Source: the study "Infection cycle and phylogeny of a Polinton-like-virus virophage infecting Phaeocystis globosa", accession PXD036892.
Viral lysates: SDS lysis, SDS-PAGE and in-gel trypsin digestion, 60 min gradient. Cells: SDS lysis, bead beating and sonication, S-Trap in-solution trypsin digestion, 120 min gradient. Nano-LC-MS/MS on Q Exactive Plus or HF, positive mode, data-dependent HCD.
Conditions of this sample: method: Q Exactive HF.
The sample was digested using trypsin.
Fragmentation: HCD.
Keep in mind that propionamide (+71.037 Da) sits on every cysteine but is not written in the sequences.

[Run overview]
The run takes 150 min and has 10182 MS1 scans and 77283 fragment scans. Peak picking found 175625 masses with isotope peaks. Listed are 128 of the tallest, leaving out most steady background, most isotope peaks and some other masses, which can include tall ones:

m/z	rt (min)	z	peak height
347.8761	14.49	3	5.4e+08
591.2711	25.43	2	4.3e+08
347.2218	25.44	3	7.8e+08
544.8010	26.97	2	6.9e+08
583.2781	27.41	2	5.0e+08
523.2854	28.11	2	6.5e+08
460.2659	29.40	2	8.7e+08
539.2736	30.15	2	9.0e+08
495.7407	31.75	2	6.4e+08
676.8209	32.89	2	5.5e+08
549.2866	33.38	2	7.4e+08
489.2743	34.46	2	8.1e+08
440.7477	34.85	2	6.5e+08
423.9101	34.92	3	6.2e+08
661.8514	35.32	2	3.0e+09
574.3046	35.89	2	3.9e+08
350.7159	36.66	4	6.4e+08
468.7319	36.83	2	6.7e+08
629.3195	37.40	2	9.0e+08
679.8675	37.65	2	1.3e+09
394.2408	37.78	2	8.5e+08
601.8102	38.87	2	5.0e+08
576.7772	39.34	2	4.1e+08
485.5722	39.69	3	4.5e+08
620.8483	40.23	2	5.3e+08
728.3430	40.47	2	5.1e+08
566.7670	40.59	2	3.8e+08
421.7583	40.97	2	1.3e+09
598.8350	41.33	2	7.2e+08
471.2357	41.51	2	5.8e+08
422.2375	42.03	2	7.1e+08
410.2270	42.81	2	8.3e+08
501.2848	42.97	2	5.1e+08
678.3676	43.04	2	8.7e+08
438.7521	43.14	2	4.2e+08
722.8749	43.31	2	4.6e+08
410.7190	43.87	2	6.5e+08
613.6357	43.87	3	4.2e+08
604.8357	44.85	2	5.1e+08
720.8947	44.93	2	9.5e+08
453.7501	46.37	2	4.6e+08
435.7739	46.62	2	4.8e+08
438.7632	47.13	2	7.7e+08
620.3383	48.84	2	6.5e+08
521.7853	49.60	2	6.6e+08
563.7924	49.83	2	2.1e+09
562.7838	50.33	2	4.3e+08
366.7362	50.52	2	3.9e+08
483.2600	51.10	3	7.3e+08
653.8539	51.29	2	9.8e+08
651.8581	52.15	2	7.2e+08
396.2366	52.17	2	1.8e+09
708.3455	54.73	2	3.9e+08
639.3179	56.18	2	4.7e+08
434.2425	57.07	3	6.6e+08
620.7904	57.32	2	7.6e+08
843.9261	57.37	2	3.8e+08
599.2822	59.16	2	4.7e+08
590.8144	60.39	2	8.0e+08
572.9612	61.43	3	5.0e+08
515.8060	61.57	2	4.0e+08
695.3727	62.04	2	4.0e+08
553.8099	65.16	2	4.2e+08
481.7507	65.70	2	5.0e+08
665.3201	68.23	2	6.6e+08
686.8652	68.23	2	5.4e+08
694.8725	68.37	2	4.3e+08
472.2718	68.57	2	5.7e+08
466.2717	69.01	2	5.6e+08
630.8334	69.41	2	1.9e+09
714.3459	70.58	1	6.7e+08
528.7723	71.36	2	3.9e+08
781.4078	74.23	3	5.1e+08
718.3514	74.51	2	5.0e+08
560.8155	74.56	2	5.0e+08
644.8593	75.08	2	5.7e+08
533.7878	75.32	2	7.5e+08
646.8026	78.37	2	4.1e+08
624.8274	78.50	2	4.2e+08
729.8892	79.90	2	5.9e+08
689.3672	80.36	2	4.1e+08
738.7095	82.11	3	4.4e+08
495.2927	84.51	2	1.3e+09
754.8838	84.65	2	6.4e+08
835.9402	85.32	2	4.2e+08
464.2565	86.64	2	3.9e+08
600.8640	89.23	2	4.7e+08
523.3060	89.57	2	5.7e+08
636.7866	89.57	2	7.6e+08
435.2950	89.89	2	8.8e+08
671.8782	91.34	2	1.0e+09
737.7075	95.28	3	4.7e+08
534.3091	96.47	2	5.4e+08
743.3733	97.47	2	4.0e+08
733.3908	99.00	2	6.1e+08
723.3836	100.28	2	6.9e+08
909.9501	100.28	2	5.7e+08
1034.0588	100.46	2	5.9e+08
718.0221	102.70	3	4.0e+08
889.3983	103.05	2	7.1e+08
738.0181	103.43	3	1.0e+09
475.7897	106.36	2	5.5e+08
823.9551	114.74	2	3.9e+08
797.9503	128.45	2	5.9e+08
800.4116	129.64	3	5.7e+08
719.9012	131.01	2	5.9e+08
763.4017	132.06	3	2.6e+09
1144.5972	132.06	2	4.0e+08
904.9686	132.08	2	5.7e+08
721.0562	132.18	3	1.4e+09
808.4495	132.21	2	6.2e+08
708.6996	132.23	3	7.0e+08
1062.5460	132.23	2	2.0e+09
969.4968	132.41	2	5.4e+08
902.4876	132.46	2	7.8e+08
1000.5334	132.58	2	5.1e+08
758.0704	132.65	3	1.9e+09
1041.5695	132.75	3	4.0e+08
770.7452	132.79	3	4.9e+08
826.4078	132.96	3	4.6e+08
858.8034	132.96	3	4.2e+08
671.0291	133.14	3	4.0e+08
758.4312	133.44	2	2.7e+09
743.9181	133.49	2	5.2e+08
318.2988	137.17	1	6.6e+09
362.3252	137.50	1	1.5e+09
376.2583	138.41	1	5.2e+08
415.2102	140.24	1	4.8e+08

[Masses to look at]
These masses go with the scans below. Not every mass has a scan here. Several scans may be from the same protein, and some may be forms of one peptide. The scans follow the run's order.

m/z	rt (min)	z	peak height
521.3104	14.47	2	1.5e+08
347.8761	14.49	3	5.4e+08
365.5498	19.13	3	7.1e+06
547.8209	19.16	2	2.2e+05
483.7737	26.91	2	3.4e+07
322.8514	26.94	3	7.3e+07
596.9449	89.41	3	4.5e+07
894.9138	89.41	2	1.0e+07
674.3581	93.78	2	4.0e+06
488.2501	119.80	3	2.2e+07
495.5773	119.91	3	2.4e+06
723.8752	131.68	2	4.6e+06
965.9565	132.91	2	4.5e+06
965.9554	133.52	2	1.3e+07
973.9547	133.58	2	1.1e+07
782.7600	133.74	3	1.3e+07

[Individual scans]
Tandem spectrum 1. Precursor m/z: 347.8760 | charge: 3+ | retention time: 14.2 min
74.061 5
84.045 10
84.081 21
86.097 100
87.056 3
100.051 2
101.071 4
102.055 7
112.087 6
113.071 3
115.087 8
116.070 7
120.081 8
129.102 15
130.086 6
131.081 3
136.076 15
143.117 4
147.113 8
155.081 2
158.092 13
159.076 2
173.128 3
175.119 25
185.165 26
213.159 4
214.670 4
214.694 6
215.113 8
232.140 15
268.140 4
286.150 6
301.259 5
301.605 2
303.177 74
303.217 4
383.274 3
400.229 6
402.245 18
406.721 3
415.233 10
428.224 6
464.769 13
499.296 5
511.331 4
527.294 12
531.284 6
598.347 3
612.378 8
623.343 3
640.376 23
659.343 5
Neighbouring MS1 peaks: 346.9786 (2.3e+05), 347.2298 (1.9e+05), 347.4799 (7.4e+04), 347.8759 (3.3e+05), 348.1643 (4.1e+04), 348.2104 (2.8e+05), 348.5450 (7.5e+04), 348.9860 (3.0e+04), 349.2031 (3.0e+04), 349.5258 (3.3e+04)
Fragment annotation: 84.045 Imm-E-H2O; 86.097 Imm-L/I; 101.071 Imm-Q; 102.055 Imm-E; 112.087 Imm-R-NH3; 158.092 y1-NH3; 175.119 y1; 185.165 a2; 213.159 b2; 215.113 y2-NH3; 232.140 y2; 286.150 y3-NH3; 303.177 y3; 383.274 b3; 402.245 y4; 406.721 y7-NH3++; 415.233 y7++; 428.224 internal-R[Methyl]QE; 464.769 y8++; 511.331 b4; 527.294 internal-VR[Methyl]QE; 531.284 y5; 612.378 a5; 623.343 b5-NH3; 640.376 b5; 659.343 y6
Rank 1: LVR[Methyl]QEVAGR
Certainty: high
From: Multifunctional fusion protein (rbcS, G9FID9, Phaeocystis antarctica)

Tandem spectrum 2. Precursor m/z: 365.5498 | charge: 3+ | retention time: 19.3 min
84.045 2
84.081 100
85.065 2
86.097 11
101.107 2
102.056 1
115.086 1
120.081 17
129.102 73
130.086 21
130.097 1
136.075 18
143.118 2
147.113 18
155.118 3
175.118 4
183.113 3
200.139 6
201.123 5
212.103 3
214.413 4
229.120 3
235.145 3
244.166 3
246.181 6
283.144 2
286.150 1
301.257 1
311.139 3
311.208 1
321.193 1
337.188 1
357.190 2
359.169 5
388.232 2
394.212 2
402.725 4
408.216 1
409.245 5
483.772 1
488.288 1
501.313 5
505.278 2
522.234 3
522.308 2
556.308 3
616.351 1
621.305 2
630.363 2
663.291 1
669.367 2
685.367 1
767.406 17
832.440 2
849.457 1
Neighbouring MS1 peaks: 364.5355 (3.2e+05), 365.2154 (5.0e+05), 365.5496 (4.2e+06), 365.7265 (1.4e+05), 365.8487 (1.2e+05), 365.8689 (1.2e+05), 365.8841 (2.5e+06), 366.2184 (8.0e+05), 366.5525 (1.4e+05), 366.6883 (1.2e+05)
Fragment annotation: 84.081 Imm-K-NH3; 101.107 a1; 120.081 Imm-F; 129.102 y1-H2O; 130.086 y1-NH3; 136.075 Imm-Y; 147.113 y1; 183.113 b2-NH3; 200.139 b2; 246.181 y2; 311.208 b3-NH3; 359.169 internal-PNF; 409.245 y3; 483.772 y8++; 522.234 internal-PNFY; 522.308 b5-NH3; 556.308 y4; 621.305 internal-PNFYV; 669.367 b6-NH3; 767.406 y6; 832.440 b7-NH3; 849.457 b7
Rank 1: KAKPNFYVK
Certainty: very high
From: Multifunctional fusion protein (rbcS, G9FID9, Phaeocystis antarctica)

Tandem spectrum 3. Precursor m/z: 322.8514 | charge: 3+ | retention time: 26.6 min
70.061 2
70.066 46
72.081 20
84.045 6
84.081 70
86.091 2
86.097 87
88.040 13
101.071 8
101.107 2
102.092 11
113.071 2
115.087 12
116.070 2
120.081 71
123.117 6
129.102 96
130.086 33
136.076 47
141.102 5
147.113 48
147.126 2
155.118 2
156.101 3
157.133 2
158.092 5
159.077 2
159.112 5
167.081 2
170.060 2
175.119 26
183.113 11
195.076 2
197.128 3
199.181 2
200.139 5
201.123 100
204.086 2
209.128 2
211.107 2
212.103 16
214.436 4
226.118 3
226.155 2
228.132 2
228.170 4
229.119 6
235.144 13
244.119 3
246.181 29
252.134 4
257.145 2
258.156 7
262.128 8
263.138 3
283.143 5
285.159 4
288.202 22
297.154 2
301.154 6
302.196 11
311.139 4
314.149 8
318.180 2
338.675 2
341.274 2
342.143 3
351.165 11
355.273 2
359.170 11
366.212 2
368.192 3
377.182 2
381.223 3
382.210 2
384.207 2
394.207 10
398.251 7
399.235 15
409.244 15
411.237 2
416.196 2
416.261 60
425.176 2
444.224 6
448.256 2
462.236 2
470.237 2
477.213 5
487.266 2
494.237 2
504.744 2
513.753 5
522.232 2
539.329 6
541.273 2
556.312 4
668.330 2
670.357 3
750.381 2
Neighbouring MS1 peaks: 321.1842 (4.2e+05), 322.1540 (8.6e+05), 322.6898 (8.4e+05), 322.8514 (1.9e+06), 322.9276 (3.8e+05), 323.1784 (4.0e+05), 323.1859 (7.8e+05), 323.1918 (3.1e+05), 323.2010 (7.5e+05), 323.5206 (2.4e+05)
Relative to scan 2, this peptide measures about 128.10 Da lighter. The peaks in common include scan 2's y1, y2, y3 and y4.
Fragment annotation: 70.066 Imm-P; 72.081 Imm-V; 84.081 Imm-K-NH3; 101.107 Imm-K; 120.081 Imm-F; 129.102 y1-H2O; 130.086 y1-NH3; 136.076 Imm-Y; 147.113 y1; 183.113 b2-NH3; 200.139 b2; 228.170 y2-H2O; 246.181 y2; 359.170 internal-PNF; 384.207 y6++; 394.207 b4-NH3; 409.244 y3; 411.237 b4; 448.256 y7++; 487.266 internal-KPNF; 522.232 internal-PNFY; 541.273 b5-NH3; 556.312 y4; 670.357 y5; 750.381 y6-NH3
Rank 1: AKPNFYVK
Certainty: very high
From: Multifunctional fusion protein (rbcS, G9FID9, Phaeocystis antarctica)

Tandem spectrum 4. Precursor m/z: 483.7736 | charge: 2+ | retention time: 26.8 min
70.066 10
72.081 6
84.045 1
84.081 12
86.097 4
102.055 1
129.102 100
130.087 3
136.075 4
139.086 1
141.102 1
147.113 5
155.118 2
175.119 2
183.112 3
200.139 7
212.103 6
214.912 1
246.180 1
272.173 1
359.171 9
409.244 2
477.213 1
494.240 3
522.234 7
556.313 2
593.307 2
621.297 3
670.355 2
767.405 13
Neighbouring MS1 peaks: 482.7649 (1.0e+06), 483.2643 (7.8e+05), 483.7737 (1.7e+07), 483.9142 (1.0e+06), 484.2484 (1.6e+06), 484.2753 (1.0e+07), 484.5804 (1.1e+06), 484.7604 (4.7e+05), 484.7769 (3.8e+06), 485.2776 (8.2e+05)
Same neutral mass as scan 3, in a different charge state and at about the same time. Shared peaks include that scan's b2, y1, y2, y3, y4 and y5.
Fragment annotation: 70.066 Imm-P; 72.081 Imm-V; 84.081 Imm-K-NH3; 129.102 y1-H2O; 130.087 y1-NH3; 136.075 Imm-Y; 147.113 y1; 183.112 b2-NH3; 200.139 b2; 246.180 y2; 359.171 internal-PNF; 409.244 y3; 522.234 internal-PNFY; 556.313 y4; 670.355 y5; 767.405 y6
Rank 1: AKPNFYVK
Certainty: very high
From: Multifunctional fusion protein (rbcS, G9FID9, Phaeocystis antarctica)

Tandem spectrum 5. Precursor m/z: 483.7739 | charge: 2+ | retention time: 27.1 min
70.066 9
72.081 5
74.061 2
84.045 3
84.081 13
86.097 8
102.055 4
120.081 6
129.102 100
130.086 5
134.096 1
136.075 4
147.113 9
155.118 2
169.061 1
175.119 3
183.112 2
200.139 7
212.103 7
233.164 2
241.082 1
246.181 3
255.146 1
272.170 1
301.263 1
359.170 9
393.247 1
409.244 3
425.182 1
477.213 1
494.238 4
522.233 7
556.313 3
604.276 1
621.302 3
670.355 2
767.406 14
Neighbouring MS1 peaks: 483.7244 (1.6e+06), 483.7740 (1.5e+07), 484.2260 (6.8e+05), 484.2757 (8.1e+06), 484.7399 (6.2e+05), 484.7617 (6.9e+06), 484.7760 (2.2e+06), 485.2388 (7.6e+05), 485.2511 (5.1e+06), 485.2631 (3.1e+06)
Same precursor as scan 4 and at about the same time. The peaks in common include that scan's b2, y1, y2, y3, y4, y5 and y6.
Fragment annotation: 70.066 Imm-P; 72.081 Imm-V; 84.081 Imm-K-NH3; 120.081 Imm-F; 129.102 y1-H2O; 130.086 y1-NH3; 136.075 Imm-Y; 147.113 y1; 183.112 b2-NH3; 200.139 b2; 246.181 y2; 359.170 internal-PNF; 409.244 y3; 425.182 internal-NFY; 522.233 internal-PNFY; 556.313 y4; 621.302 internal-PNFYV; 670.355 y5; 767.406 y6
Rank 1: AKPNFYVK
Certainty: very high
From: Multifunctional fusion protein (rbcS, G9FID9, Phaeocystis antarctica)

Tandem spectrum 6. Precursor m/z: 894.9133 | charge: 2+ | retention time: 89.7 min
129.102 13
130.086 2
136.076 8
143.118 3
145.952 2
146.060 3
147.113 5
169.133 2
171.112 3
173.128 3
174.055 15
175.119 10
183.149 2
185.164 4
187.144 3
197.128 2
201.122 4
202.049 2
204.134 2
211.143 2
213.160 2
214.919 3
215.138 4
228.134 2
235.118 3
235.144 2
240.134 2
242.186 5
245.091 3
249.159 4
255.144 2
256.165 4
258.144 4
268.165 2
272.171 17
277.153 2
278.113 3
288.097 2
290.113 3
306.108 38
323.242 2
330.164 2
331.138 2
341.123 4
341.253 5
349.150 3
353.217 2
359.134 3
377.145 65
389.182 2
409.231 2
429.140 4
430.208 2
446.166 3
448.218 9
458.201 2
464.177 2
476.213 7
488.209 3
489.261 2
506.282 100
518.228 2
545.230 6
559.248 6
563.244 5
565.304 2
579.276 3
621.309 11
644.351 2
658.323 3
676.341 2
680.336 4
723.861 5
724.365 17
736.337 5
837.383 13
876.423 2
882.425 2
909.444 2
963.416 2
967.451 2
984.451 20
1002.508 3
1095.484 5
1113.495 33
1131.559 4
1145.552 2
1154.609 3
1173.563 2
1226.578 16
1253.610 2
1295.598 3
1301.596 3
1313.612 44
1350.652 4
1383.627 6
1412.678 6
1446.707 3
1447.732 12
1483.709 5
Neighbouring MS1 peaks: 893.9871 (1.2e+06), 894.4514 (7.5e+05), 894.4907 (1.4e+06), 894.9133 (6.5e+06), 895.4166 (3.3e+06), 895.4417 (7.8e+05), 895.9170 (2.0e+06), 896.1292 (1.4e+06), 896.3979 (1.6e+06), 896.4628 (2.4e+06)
Fragment annotation: 143.118 internal-AV-CO; 171.112 internal-AV; 173.128 internal-SI-CO; 175.119 y1; 201.122 internal-SI; 235.118 internal-PH; 240.134 internal-AVS-H2O; 255.144 y2-NH3; 258.144 internal-AVS; 272.171 y2; 278.113 a2; 288.097 b2-H2O; 290.113 internal-W[Dioxidation]A; 306.108 b2; 330.164 internal-SIE; 349.150 a3; 359.134 b3-H2O; 377.145 b3; 389.182 internal-W[Dioxidation]AV; 409.231 y3; 448.218 a4; 458.201 b4-H2O; 476.213 b4; 506.282 y4; 545.230 b5-H2O; 563.244 b5; 621.309 y5; 658.323 b6-H2O; 736.337 y6; 837.383 y7; 984.451 y8; 1095.484 y9-H2O; 1113.495 y9; 1226.578 y10; 1295.598 y11-H2O; 1313.612 y11; 1412.678 y12; 1483.709 y13
Rank 1: SW[Dioxidation]AVSIEFTDDPHPR
Certainty: high
From: Multifunctional fusion protein (rbcS, G9FID9, Phaeocystis antarctica)

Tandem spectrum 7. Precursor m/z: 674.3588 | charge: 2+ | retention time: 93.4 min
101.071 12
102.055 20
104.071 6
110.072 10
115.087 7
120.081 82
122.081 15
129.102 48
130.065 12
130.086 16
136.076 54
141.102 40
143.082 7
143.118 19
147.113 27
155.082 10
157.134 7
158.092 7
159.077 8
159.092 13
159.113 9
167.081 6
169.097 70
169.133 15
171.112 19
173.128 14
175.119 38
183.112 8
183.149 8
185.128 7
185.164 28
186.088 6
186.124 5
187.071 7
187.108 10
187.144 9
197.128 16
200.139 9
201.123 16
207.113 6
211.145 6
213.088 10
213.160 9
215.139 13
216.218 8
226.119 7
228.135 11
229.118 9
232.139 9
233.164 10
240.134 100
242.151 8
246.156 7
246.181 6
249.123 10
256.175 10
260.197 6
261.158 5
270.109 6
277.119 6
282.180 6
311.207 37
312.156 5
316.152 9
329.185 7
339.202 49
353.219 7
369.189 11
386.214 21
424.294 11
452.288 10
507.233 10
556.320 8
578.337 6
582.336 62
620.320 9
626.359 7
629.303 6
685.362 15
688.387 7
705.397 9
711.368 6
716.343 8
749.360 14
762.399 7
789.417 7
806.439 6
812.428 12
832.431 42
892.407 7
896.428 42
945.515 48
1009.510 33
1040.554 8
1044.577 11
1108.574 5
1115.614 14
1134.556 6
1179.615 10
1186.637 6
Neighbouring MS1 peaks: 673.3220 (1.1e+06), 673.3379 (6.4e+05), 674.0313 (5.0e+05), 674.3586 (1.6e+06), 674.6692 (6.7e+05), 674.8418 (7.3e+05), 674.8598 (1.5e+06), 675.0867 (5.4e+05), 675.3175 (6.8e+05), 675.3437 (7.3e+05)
Fragment annotation: 102.055 Imm-E; 120.081 Imm-F; 141.102 a2; 158.092 y1-NH3; 169.097 b2; 175.119 y1; 240.134 b3; 242.151 internal-AAV; 246.156 y2; 311.207 a4; 339.202 b4; 424.294 a5; 452.288 b5; 507.233 y4; 556.320 y5-CH4SO; 620.320 y5; 685.362 y6-CH4SO; 749.360 y6; 832.431 y7-CH4SO; 896.428 y7; 945.515 y8-CH4SO; 1009.510 y8; 1044.577 y9-CH4SO; 1108.574 y9; 1115.614 y10-CH4SO; 1179.615 y10
Rank 1: PAAVLFEINM[Oxidation]AR
Certainty: very high
From: Multifunctional fusion protein (rbcS, G9FID9, Phaeocystis antarctica)

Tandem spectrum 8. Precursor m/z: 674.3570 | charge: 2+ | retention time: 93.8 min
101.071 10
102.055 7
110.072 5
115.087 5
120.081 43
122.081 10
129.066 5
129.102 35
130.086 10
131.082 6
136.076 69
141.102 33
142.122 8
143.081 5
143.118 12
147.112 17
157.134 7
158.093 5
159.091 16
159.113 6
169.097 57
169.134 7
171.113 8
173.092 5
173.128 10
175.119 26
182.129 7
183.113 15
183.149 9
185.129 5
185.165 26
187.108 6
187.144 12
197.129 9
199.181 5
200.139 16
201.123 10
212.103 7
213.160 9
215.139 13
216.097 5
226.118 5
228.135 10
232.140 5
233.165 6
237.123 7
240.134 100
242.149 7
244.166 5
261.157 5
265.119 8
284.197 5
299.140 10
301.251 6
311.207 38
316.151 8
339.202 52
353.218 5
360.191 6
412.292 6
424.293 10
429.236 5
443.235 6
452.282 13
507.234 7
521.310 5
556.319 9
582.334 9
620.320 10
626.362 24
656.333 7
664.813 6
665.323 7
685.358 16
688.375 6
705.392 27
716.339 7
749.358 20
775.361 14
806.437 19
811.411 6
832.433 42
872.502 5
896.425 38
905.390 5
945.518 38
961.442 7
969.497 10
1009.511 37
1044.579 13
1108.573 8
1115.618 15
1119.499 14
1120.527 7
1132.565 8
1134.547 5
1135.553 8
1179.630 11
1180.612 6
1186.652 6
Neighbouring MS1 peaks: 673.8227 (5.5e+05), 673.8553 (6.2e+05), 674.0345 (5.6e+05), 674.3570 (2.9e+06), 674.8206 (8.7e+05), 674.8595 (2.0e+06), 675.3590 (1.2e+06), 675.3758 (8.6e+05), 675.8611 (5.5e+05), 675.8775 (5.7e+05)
The same precursor as scan 7 and at about the same time. Recurring here: scan 7's y1, y4, y5, y6, y7, y8, y9 and y10.
Fragment annotation: 102.055 Imm-E; 120.081 Imm-F; 141.102 a2; 158.093 y1-NH3; 169.097 b2; 175.119 y1; 240.134 b3; 242.149 internal-AAV; 284.197 internal-AVL; 311.207 a4; 339.202 b4; 424.293 a5; 443.235 y4-CH4SO; 452.282 b5; 507.234 y4; 556.319 y5-CH4SO; 620.320 y5; 685.358 y6-CH4SO; 749.358 y6; 832.433 y7-CH4SO; 896.425 y7; 945.518 y8-CH4SO; 1009.511 y8; 1044.579 y9-CH4SO; 1108.573 y9; 1115.618 y10-CH4SO; 1179.630 y10; 1186.652 y11-CH4SO
Rank 1: PAAVLFEINM[Oxidation]AR
Certainty: very high
From: Multifunctional fusion protein (rbcS, G9FID9, Phaeocystis antarctica)

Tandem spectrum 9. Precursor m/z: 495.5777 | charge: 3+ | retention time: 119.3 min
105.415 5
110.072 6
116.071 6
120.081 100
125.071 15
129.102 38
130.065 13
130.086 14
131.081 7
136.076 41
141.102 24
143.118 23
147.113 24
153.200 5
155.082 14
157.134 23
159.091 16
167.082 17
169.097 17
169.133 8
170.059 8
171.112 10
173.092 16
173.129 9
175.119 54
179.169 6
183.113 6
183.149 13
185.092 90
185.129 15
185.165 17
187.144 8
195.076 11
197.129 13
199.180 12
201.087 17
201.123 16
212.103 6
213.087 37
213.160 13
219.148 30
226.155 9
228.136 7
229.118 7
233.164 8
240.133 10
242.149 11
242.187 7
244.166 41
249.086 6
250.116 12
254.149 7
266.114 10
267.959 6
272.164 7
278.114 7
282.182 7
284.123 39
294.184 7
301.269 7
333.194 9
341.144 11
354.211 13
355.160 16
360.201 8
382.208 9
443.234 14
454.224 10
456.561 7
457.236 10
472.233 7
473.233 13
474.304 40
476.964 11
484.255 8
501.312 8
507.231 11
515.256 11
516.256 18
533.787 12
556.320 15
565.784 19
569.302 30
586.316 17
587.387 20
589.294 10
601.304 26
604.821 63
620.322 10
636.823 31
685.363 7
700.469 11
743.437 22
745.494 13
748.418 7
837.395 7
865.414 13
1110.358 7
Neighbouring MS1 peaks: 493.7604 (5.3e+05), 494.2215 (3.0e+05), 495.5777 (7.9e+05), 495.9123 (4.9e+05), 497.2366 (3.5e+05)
Against scan 7, this peptide measures about 137.01 Da heavier. Recurring here: that scan's y1, y4 and y5.
Fragment annotation: 120.081 Imm-F; 175.119 y1; 185.092 a2; 195.076 b2-H2O; 213.087 b2; 240.133 internal-PAA; 242.149 internal-AAV; 266.114 b3-H2O; 284.123 b3; 355.160 b4; 443.234 y4-CH4SO; 454.224 b5; 457.236 y12+++; 484.255 y8-CH4SO++; 507.231 y4; 516.256 y8++; 533.787 y9-CH4SO++; 556.320 y5-CH4SO; 565.784 y9++; 569.302 y10-CH4SO++; 601.304 y10++; 604.821 y11-CH4SO++; 620.322 y5; 636.823 y11++; 865.414 b8
Rank 1: DPAAVLFEINM[Oxidation]AR plus a sodium ion in place of a proton (+21.982 Da), site not determined
Certainty: high
From: Multifunctional fusion protein (rbcS, G9FID9, Phaeocystis antarctica)

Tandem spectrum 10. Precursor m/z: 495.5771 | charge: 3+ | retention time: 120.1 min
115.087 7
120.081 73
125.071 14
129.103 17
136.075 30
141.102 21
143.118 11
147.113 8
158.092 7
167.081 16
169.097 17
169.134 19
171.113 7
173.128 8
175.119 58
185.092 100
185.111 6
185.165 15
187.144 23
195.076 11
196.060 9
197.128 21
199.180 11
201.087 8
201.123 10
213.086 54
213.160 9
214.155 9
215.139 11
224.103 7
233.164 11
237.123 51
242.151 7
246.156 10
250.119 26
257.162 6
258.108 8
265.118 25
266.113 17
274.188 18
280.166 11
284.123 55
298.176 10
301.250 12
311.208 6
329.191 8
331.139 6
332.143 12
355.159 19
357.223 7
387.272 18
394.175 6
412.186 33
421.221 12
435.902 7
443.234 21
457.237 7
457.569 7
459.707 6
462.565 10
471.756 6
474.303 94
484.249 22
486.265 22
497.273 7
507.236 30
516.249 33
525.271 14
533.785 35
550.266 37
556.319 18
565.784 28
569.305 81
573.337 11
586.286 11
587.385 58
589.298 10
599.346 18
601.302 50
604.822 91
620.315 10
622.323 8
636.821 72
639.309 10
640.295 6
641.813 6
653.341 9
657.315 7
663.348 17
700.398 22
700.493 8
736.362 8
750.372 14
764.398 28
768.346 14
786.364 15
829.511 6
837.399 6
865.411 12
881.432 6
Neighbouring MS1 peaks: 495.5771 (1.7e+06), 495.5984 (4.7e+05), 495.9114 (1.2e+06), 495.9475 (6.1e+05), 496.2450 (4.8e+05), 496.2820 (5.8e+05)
The same precursor as scan 9. The peaks in common include scan 9's y1, y4, y5, y8++, y9++, y10++, y11++ and y12+++.
Fragment annotation: 120.081 Imm-F; 158.092 y1-NH3; 175.119 y1; 185.092 a2; 195.076 b2-H2O; 213.086 b2; 242.151 internal-AAV; 246.156 y2; 266.113 b3-H2O; 284.123 b3; 329.191 y3-CH4SO; 355.159 b4; 394.175 internal-LFE[Cation:Na]-H2O; 412.186 internal-LFE[Cation:Na]; 443.234 y4-CH4SO; 457.237 y12+++; 457.569 y12+++ 13C; 459.707 y7++; 484.249 y8-CH4SO++; 507.236 y4; 516.249 y8++; 533.785 y9-CH4SO++; 556.319 y5-CH4SO; 565.784 y9++; 569.305 y10-CH4SO++; 601.302 y10++; 604.822 y11-CH4SO++; 620.315 y5; 636.821 y11++; 865.411 b8
Rank 1: DPAAVLFEINM[Oxidation]AR with a sodium ion in place of a proton (+21.982 Da); the site is not settled
Certainty: high
From: Multifunctional fusion protein (rbcS, G9FID9, Phaeocystis antarctica)

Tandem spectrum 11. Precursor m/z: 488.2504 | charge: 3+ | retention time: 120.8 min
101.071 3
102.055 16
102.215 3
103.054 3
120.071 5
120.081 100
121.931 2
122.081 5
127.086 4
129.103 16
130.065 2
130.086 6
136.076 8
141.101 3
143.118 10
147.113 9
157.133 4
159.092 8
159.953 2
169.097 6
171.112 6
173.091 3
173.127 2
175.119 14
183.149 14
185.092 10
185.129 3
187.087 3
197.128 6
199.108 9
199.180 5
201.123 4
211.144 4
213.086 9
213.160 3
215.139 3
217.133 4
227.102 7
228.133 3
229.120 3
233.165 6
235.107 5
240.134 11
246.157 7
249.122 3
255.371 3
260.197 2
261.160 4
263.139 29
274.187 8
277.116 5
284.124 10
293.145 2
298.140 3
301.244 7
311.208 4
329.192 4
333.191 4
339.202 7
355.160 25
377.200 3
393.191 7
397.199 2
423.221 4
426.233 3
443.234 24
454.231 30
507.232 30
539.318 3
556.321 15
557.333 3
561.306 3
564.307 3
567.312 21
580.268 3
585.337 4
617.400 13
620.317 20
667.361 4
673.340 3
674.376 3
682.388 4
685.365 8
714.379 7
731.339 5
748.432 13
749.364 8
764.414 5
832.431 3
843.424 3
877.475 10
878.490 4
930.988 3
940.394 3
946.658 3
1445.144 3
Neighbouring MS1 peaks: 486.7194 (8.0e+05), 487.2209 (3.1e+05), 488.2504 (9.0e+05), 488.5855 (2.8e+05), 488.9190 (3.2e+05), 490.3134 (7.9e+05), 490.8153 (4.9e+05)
Compared with scan 10, the neutral mass is about 21.98 Da lighter. The peaks in common include scan 10's b2, b3, b4, y1, y2, y4 and y5. Shifted by that mass: scan 10's b8 to 843.424.
Fragment annotation: 102.055 Imm-E; 120.081 Imm-F; 141.101 internal-PA-CO; 143.118 internal-AV-CO; 169.097 internal-PA; 171.112 internal-AV; 175.119 y1; 185.092 a2; 213.086 b2; 213.160 internal-VL; 228.133 internal-IN; 233.165 internal-LF-CO; 240.134 internal-PAA; 246.157 y2; 249.122 internal-FE-CO; 261.160 internal-LF; 277.116 internal-FE; 284.124 b3; 329.192 y3-CH4SO; 339.202 internal-PAAV; 355.160 b4; 393.191 y3; 426.233 a5; 443.234 y4-CH4SO; 454.231 b5; 507.232 y4; 539.318 a6; 556.321 y5-CH4SO; 567.312 b6; 620.317 y5; 685.365 y6-CH4SO; 714.379 b7; 731.339 y6-H2O; 749.364 y6; 832.431 y7-CH4SO; 843.424 b8
Rank 1: DPAAVLFEINM[Oxidation]AR
Certainty: very high
From: Multifunctional fusion protein (rbcS, G9FID9, Phaeocystis antarctica)

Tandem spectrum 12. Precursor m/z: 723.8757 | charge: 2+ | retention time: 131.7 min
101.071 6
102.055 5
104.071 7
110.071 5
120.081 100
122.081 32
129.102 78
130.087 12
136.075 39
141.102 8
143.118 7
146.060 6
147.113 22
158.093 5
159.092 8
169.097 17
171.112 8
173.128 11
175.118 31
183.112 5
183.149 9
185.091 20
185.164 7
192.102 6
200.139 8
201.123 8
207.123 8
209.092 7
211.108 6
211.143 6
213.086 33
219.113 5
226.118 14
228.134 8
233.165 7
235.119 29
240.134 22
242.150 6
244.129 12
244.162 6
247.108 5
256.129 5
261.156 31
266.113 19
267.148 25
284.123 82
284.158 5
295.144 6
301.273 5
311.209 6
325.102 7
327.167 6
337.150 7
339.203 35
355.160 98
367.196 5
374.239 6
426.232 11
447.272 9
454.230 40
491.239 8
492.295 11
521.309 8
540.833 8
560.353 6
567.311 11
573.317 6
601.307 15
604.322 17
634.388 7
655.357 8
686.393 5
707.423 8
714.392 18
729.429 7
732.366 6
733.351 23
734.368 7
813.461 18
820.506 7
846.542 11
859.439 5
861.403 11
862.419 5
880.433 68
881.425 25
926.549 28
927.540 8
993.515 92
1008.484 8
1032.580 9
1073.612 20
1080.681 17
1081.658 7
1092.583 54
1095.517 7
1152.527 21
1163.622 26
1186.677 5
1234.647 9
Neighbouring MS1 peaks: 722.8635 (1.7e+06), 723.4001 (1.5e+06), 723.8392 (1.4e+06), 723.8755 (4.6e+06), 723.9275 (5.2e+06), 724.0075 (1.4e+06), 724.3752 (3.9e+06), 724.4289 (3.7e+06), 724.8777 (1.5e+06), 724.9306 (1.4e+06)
Compared with scan 11, the neutral mass is about 15.99 Da lighter. Shared peaks include that scan's b2, b3, b4, b5, b6 and y1. Shifted by that mass: that scan's y4 to 491.239, y5 to 604.322.
Fragment annotation: 102.055 Imm-E; 120.081 Imm-F; 141.102 internal-PA-CO; 143.118 internal-AV-CO; 158.093 y1-NH3; 169.097 internal-PA; 171.112 internal-AV; 175.118 y1; 185.091 a2; 200.139 internal-IN-CO; 213.086 b2; 228.134 internal-IN; 240.134 internal-PAA; 242.150 internal-AAV; 256.129 a3; 266.113 b3-H2O; 284.123 b3; 327.167 a4; 337.150 b4-H2O; 339.203 internal-PAAV; 355.160 b4; 426.232 a5; 454.230 b5; 491.239 y4; 567.311 b6; 604.322 y5; 862.419 y7-H2O; 880.433 y7; 993.515 y8; 1092.583 y9; 1163.622 y10; 1234.647 y11
Rank 1: DPAAVLFEINMAR
Certainty: very high
From: Multifunctional fusion protein (rbcS, G9FID9, Phaeocystis antarctica)

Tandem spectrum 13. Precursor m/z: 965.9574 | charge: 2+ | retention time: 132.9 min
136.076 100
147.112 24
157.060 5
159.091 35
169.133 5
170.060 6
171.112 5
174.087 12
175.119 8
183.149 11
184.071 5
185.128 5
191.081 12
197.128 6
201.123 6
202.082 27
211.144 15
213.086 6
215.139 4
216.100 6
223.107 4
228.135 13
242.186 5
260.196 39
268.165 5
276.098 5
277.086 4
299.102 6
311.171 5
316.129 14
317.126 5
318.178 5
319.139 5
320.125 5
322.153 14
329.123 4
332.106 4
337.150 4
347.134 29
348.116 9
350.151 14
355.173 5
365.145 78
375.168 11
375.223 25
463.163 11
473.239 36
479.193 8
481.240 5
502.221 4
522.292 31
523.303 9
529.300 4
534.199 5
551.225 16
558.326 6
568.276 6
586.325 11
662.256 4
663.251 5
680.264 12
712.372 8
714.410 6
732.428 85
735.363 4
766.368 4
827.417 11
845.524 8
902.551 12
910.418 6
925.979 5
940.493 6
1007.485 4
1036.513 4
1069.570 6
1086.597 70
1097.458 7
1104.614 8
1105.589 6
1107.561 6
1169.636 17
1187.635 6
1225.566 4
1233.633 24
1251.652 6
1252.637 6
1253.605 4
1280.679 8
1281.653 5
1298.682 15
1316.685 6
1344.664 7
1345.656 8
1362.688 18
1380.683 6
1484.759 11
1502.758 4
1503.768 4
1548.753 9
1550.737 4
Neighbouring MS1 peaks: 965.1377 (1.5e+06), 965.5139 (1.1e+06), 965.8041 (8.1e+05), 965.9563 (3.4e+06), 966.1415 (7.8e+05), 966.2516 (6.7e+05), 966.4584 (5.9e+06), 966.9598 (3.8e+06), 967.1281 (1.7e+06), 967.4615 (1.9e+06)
Fragment annotation: 136.076 Imm-Y; 147.112 y1; 159.091 Imm-W; 171.112 internal-GL; 174.087 a2; 183.149 internal-LP-CO; 184.071 b2-H2O; 202.082 b2; 211.144 internal-LP; 242.186 y2-H2O; 260.196 y2; 268.165 internal-GLP; 277.086 internal-EM[Oxidation]; 316.129 internal-WE; 322.153 internal-YW-CO; 337.150 a3; 347.134 b3-H2O; 348.116 b3-NH3; 350.151 internal-YW; 365.145 b3; 375.223 y3; 463.163 internal-WEM[Oxidation]; 473.239 internal-PLFD; 479.193 internal-YWE; 522.292 y4; 534.199 b4-NH3; 551.225 b4; 586.325 internal-PLFDI; 662.256 b5-H2O; 680.264 b5; 714.410 y6-H2O; 732.428 y6; 1086.597 y9-H2O; 1104.614 y9; 1233.633 y10-H2O; 1251.652 y10; 1316.685 y11-CH4SO; 1380.683 y11; 1502.758 y12-CH4SO; 1503.768 y12-CH4SO 13C; 1548.753 y12-H2O
Rank 1: NSYWEM[Oxidation]W[Oxidation]GLPLFDIK
Certainty: very low
Next best: NSYWEM[Oxidation]W[Oxidation]GLPLFDLK, very low
The I/L forms fit the peaks equally well.
From: Multifunctional fusion protein (rbcS, G9FID9, Phaeocystis antarctica), if the peptide is right

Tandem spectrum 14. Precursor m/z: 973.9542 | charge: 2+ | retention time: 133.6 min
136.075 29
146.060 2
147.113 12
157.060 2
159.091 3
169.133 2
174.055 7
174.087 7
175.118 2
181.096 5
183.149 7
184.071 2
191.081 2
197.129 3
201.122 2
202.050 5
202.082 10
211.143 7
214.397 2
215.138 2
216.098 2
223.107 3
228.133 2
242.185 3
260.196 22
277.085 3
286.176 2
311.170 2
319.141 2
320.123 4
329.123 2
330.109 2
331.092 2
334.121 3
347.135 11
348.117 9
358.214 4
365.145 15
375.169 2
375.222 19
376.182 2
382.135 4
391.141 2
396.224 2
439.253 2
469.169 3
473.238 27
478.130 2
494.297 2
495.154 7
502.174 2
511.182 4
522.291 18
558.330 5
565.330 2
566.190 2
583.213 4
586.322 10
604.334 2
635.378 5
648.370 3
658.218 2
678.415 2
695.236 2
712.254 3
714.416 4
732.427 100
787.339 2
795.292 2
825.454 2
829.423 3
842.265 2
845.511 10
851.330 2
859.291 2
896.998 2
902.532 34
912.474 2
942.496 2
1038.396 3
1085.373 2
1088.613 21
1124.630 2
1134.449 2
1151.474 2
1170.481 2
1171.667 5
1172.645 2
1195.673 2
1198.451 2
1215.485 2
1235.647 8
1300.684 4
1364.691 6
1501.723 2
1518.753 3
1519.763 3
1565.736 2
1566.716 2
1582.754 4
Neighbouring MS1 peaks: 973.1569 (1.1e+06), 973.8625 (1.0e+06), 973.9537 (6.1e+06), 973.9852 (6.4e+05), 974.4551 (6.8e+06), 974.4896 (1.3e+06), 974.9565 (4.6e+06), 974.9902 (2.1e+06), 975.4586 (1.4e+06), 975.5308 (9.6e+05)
Fragment annotation: 136.075 Imm-Y; 147.113 y1; 159.091 Imm-W; 174.087 a2; 183.149 internal-LP-CO; 184.071 b2-H2O; 202.082 b2; 211.143 internal-LP; 242.185 y2-H2O; 260.196 y2; 277.085 internal-EM[Oxidation]; 334.121 internal-M[Oxidation]W; 347.135 b3-H2O; 348.117 b3-NH3; 358.214 internal-PLF; 365.145 b3; 375.222 y3; 391.141 internal-M[Oxidation]WG; 469.169 internal-SYW[Dioxidation]; 473.238 internal-PLFD; 495.154 internal-W[Dioxidation]EM[Oxidation]; 511.182 internal-YW[Dioxidation]E; 522.291 y4; 566.190 b4-NH3; 583.213 b4; 586.322 internal-PLFDI; 635.378 y5; 658.218 internal-YW[Dioxidation]EM[Oxidation]; 695.236 b5-NH3; 712.254 b5; 714.416 y6-H2O; 732.427 y6; 795.292 b6-CH4SO; 842.265 b6-NH3; 845.511 y7; 859.291 b6; 902.532 y8; 1038.396 b8-CH4SO; 1085.373 b8-NH3; 1088.613 y9; 1151.474 b9-CH4SO; 1198.451 b9-NH3; 1215.485 b9; 1235.647 y10; 1300.684 y11-CH4SO; 1364.691 y11; 1518.753 y12-CH4SO; 1519.763 y12-CH4SO 13C; 1565.736 y12-NH3; 1582.754 y12
Rank 1: NSYW[Dioxidation]EM[Oxidation]WGLPLFDIK
Certainty: low
Next best: NSYW[Dioxidation]EM[Oxidation]WGLPLFDLK, low
The I/L forms fit the peaks equally well.
From: Multifunctional fusion protein (rbcS, G9FID9, Phaeocystis antarctica)

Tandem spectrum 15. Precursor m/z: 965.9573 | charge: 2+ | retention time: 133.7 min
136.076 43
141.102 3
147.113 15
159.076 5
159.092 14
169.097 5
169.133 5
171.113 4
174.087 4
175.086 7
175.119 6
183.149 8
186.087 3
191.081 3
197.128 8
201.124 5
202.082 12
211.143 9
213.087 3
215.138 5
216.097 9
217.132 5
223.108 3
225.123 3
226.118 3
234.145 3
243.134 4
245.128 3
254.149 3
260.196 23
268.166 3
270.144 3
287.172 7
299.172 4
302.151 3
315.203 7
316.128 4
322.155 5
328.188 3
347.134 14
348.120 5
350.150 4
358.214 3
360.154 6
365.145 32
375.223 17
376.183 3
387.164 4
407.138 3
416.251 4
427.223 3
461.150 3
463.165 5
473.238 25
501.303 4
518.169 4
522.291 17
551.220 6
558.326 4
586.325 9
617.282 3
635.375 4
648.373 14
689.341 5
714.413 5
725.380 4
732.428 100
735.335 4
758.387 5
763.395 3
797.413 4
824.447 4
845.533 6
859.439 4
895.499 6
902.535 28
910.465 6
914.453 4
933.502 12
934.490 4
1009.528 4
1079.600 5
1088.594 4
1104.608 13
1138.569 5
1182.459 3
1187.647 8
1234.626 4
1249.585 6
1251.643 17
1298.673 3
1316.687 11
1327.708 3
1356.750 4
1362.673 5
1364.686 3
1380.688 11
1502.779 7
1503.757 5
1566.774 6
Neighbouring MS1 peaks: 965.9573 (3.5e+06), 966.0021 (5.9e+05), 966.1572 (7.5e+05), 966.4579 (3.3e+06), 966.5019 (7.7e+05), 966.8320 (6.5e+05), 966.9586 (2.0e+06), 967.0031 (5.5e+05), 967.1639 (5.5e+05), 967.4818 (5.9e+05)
Fragment annotation: 136.076 Imm-Y; 147.113 y1; 159.092 Imm-W; 171.113 internal-GL; 174.087 a2; 183.149 internal-LP-CO; 202.082 b2; 211.143 internal-LP; 260.196 y2; 268.166 internal-GLP; 316.128 internal-WE; 322.155 internal-YW-CO; 347.134 b3-H2O; 348.120 b3-NH3; 350.150 internal-YW; 358.214 internal-PLF; 365.145 b3; 375.223 y3; 376.183 internal-LFD; 407.138 internal-M[Oxidation]W[Oxidation]G; 463.165 internal-WEM[Oxidation]; 473.238 internal-PLFD; 522.291 y4; 551.220 b4; 586.325 internal-PLFDI; 635.375 y5; 714.413 y6-H2O; 732.428 y6; 902.535 y8; 1104.608 y9; 1182.459 b9-NH3; 1187.647 y10-CH4SO; 1234.626 y10-NH3; 1251.643 y10; 1316.687 y11-CH4SO; 1362.673 y11-H2O; 1380.688 y11; 1566.774 y12
Rank 1: NSYWEM[Oxidation]W[Oxidation]GLPLFDIK
Certainty: low
Next best: NSYWEM[Oxidation]W[Oxidation]GLPLFDLK, low
The I/L forms fit the peaks equally well.
From: Multifunctional fusion protein (rbcS, G9FID9, Phaeocystis antarctica)

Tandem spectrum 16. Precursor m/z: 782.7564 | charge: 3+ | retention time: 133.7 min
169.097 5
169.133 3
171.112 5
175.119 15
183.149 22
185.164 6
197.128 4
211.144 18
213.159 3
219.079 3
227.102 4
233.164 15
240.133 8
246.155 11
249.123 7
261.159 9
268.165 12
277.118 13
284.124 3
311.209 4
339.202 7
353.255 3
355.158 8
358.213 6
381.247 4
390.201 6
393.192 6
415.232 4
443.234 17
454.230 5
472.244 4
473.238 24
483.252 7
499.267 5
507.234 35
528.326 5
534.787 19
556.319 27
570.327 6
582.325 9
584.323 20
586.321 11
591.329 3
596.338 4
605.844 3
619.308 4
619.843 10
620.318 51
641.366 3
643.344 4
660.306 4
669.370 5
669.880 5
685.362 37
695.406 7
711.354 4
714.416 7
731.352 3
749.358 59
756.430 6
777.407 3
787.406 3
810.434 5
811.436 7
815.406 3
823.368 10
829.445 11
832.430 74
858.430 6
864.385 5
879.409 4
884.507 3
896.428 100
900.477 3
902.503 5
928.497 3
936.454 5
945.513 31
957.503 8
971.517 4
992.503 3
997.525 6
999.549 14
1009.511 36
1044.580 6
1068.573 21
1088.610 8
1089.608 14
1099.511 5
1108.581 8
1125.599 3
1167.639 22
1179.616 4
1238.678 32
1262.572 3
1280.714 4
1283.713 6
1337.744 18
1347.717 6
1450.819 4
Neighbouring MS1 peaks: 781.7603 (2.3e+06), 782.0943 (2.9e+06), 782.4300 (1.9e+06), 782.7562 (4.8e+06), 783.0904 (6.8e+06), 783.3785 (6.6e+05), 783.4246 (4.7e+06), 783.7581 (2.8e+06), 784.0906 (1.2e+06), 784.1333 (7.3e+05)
Fragment annotation: 169.097 internal-PA; 171.112 b2; 175.119 y1; 183.149 internal-LP-CO; 185.164 internal-VL-CO; 211.144 internal-LP; 213.159 internal-VL; 219.079 internal-M[Oxidation]A; 233.164 internal-LF-CO; 240.133 internal-PAA; 246.155 y2; 249.123 internal-FE-CO; 261.159 internal-LF; 268.165 b3; 277.118 internal-FE; 284.124 internal-DPA; 339.202 internal-PAAV; 353.255 a4; 355.158 internal-DPAA; 358.213 internal-PLF; 381.247 b4; 390.201 internal-LFE; 393.192 y3; 443.234 y4-CH4SO; 473.238 internal-PLFD; 507.234 y4; 556.319 y5-CH4SO; 584.323 b11++; 586.321 internal-PLFDI; 619.843 b12++; 620.318 y5; 643.344 b6; 669.370 b13++; 685.362 y6-CH4SO; 714.416 internal-PLFDIK; 731.352 y6-H2O; 749.358 y6; 756.430 b7; 787.406 y14-NH3++; 832.430 y7-CH4SO; 879.409 y7-NH3; 896.428 y7; 945.513 y8-CH4SO; 999.549 b9; 1009.511 y8; 1044.580 y9-CH4SO; 1108.581 y9; 1167.639 b11; 1179.616 y10; 1238.678 b12; 1283.713 y12-CH4SO; 1337.744 b13; 1347.717 y12; 1450.819 b14
Rank 1: GLPLFDIKDPAAVLFEINM[Oxidation]AR
Certainty: low
Next best: GLPLFDLKDPAAVLFEINM[Oxidation]AR, low
The I/L forms fit the peaks equally well.
From: Multifunctional fusion protein (rbcS, G9FID9, Phaeocystis antarctica)

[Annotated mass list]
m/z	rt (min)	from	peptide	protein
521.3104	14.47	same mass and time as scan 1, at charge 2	LVR[Methyl]QEVAGR	rbcS
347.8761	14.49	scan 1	LVR[Methyl]QEVAGR	rbcS
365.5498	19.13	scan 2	KAKPNFYVK	rbcS
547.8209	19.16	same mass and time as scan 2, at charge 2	KAKPNFYVK	rbcS
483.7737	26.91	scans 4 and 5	AKPNFYVK	rbcS
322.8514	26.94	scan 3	AKPNFYVK	rbcS
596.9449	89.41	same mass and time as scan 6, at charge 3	SW[Dioxidation]AVSIEFTDDPHPR	rbcS
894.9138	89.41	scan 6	SW[Dioxidation]AVSIEFTDDPHPR	rbcS
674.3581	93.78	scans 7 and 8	PAAVLFEINM[Oxidation]AR	rbcS
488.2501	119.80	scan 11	DPAAVLFEINM[Oxidation]AR	rbcS
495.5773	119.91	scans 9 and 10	DPAAVLFEINM[Oxidation]AR, carrying a sodium ion in place of a proton (+21.982 Da) at an undetermined site	rbcS
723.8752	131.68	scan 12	DPAAVLFEINMAR	rbcS
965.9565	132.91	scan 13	NSYWEM[Oxidation]W[Oxidation]GLPLFDIK (only a guess)	rbcS, if the peptide is right
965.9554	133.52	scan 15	NSYWEM[Oxidation]W[Oxidation]GLPLFDIK (I or L uncertain)	rbcS
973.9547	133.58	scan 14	NSYW[Dioxidation]EM[Oxidation]WGLPLFDIK (I or L uncertain)	rbcS
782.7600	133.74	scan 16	GLPLFDIKDPAAVLFEINM[Oxidation]AR (I or L uncertain)	rbcS

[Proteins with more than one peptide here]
- Scans 1, 2, 3, 4, 5, 6, 7, 8, 9, 10, 11, 12, 14, 15 and 16: 8 peptides of Multifunctional fusion protein (rbcS, G9FID9, Phaeocystis antarctica). These scans cover residues 30-81 and 111-119 of its 139 residues. Scan 13 may belong here too.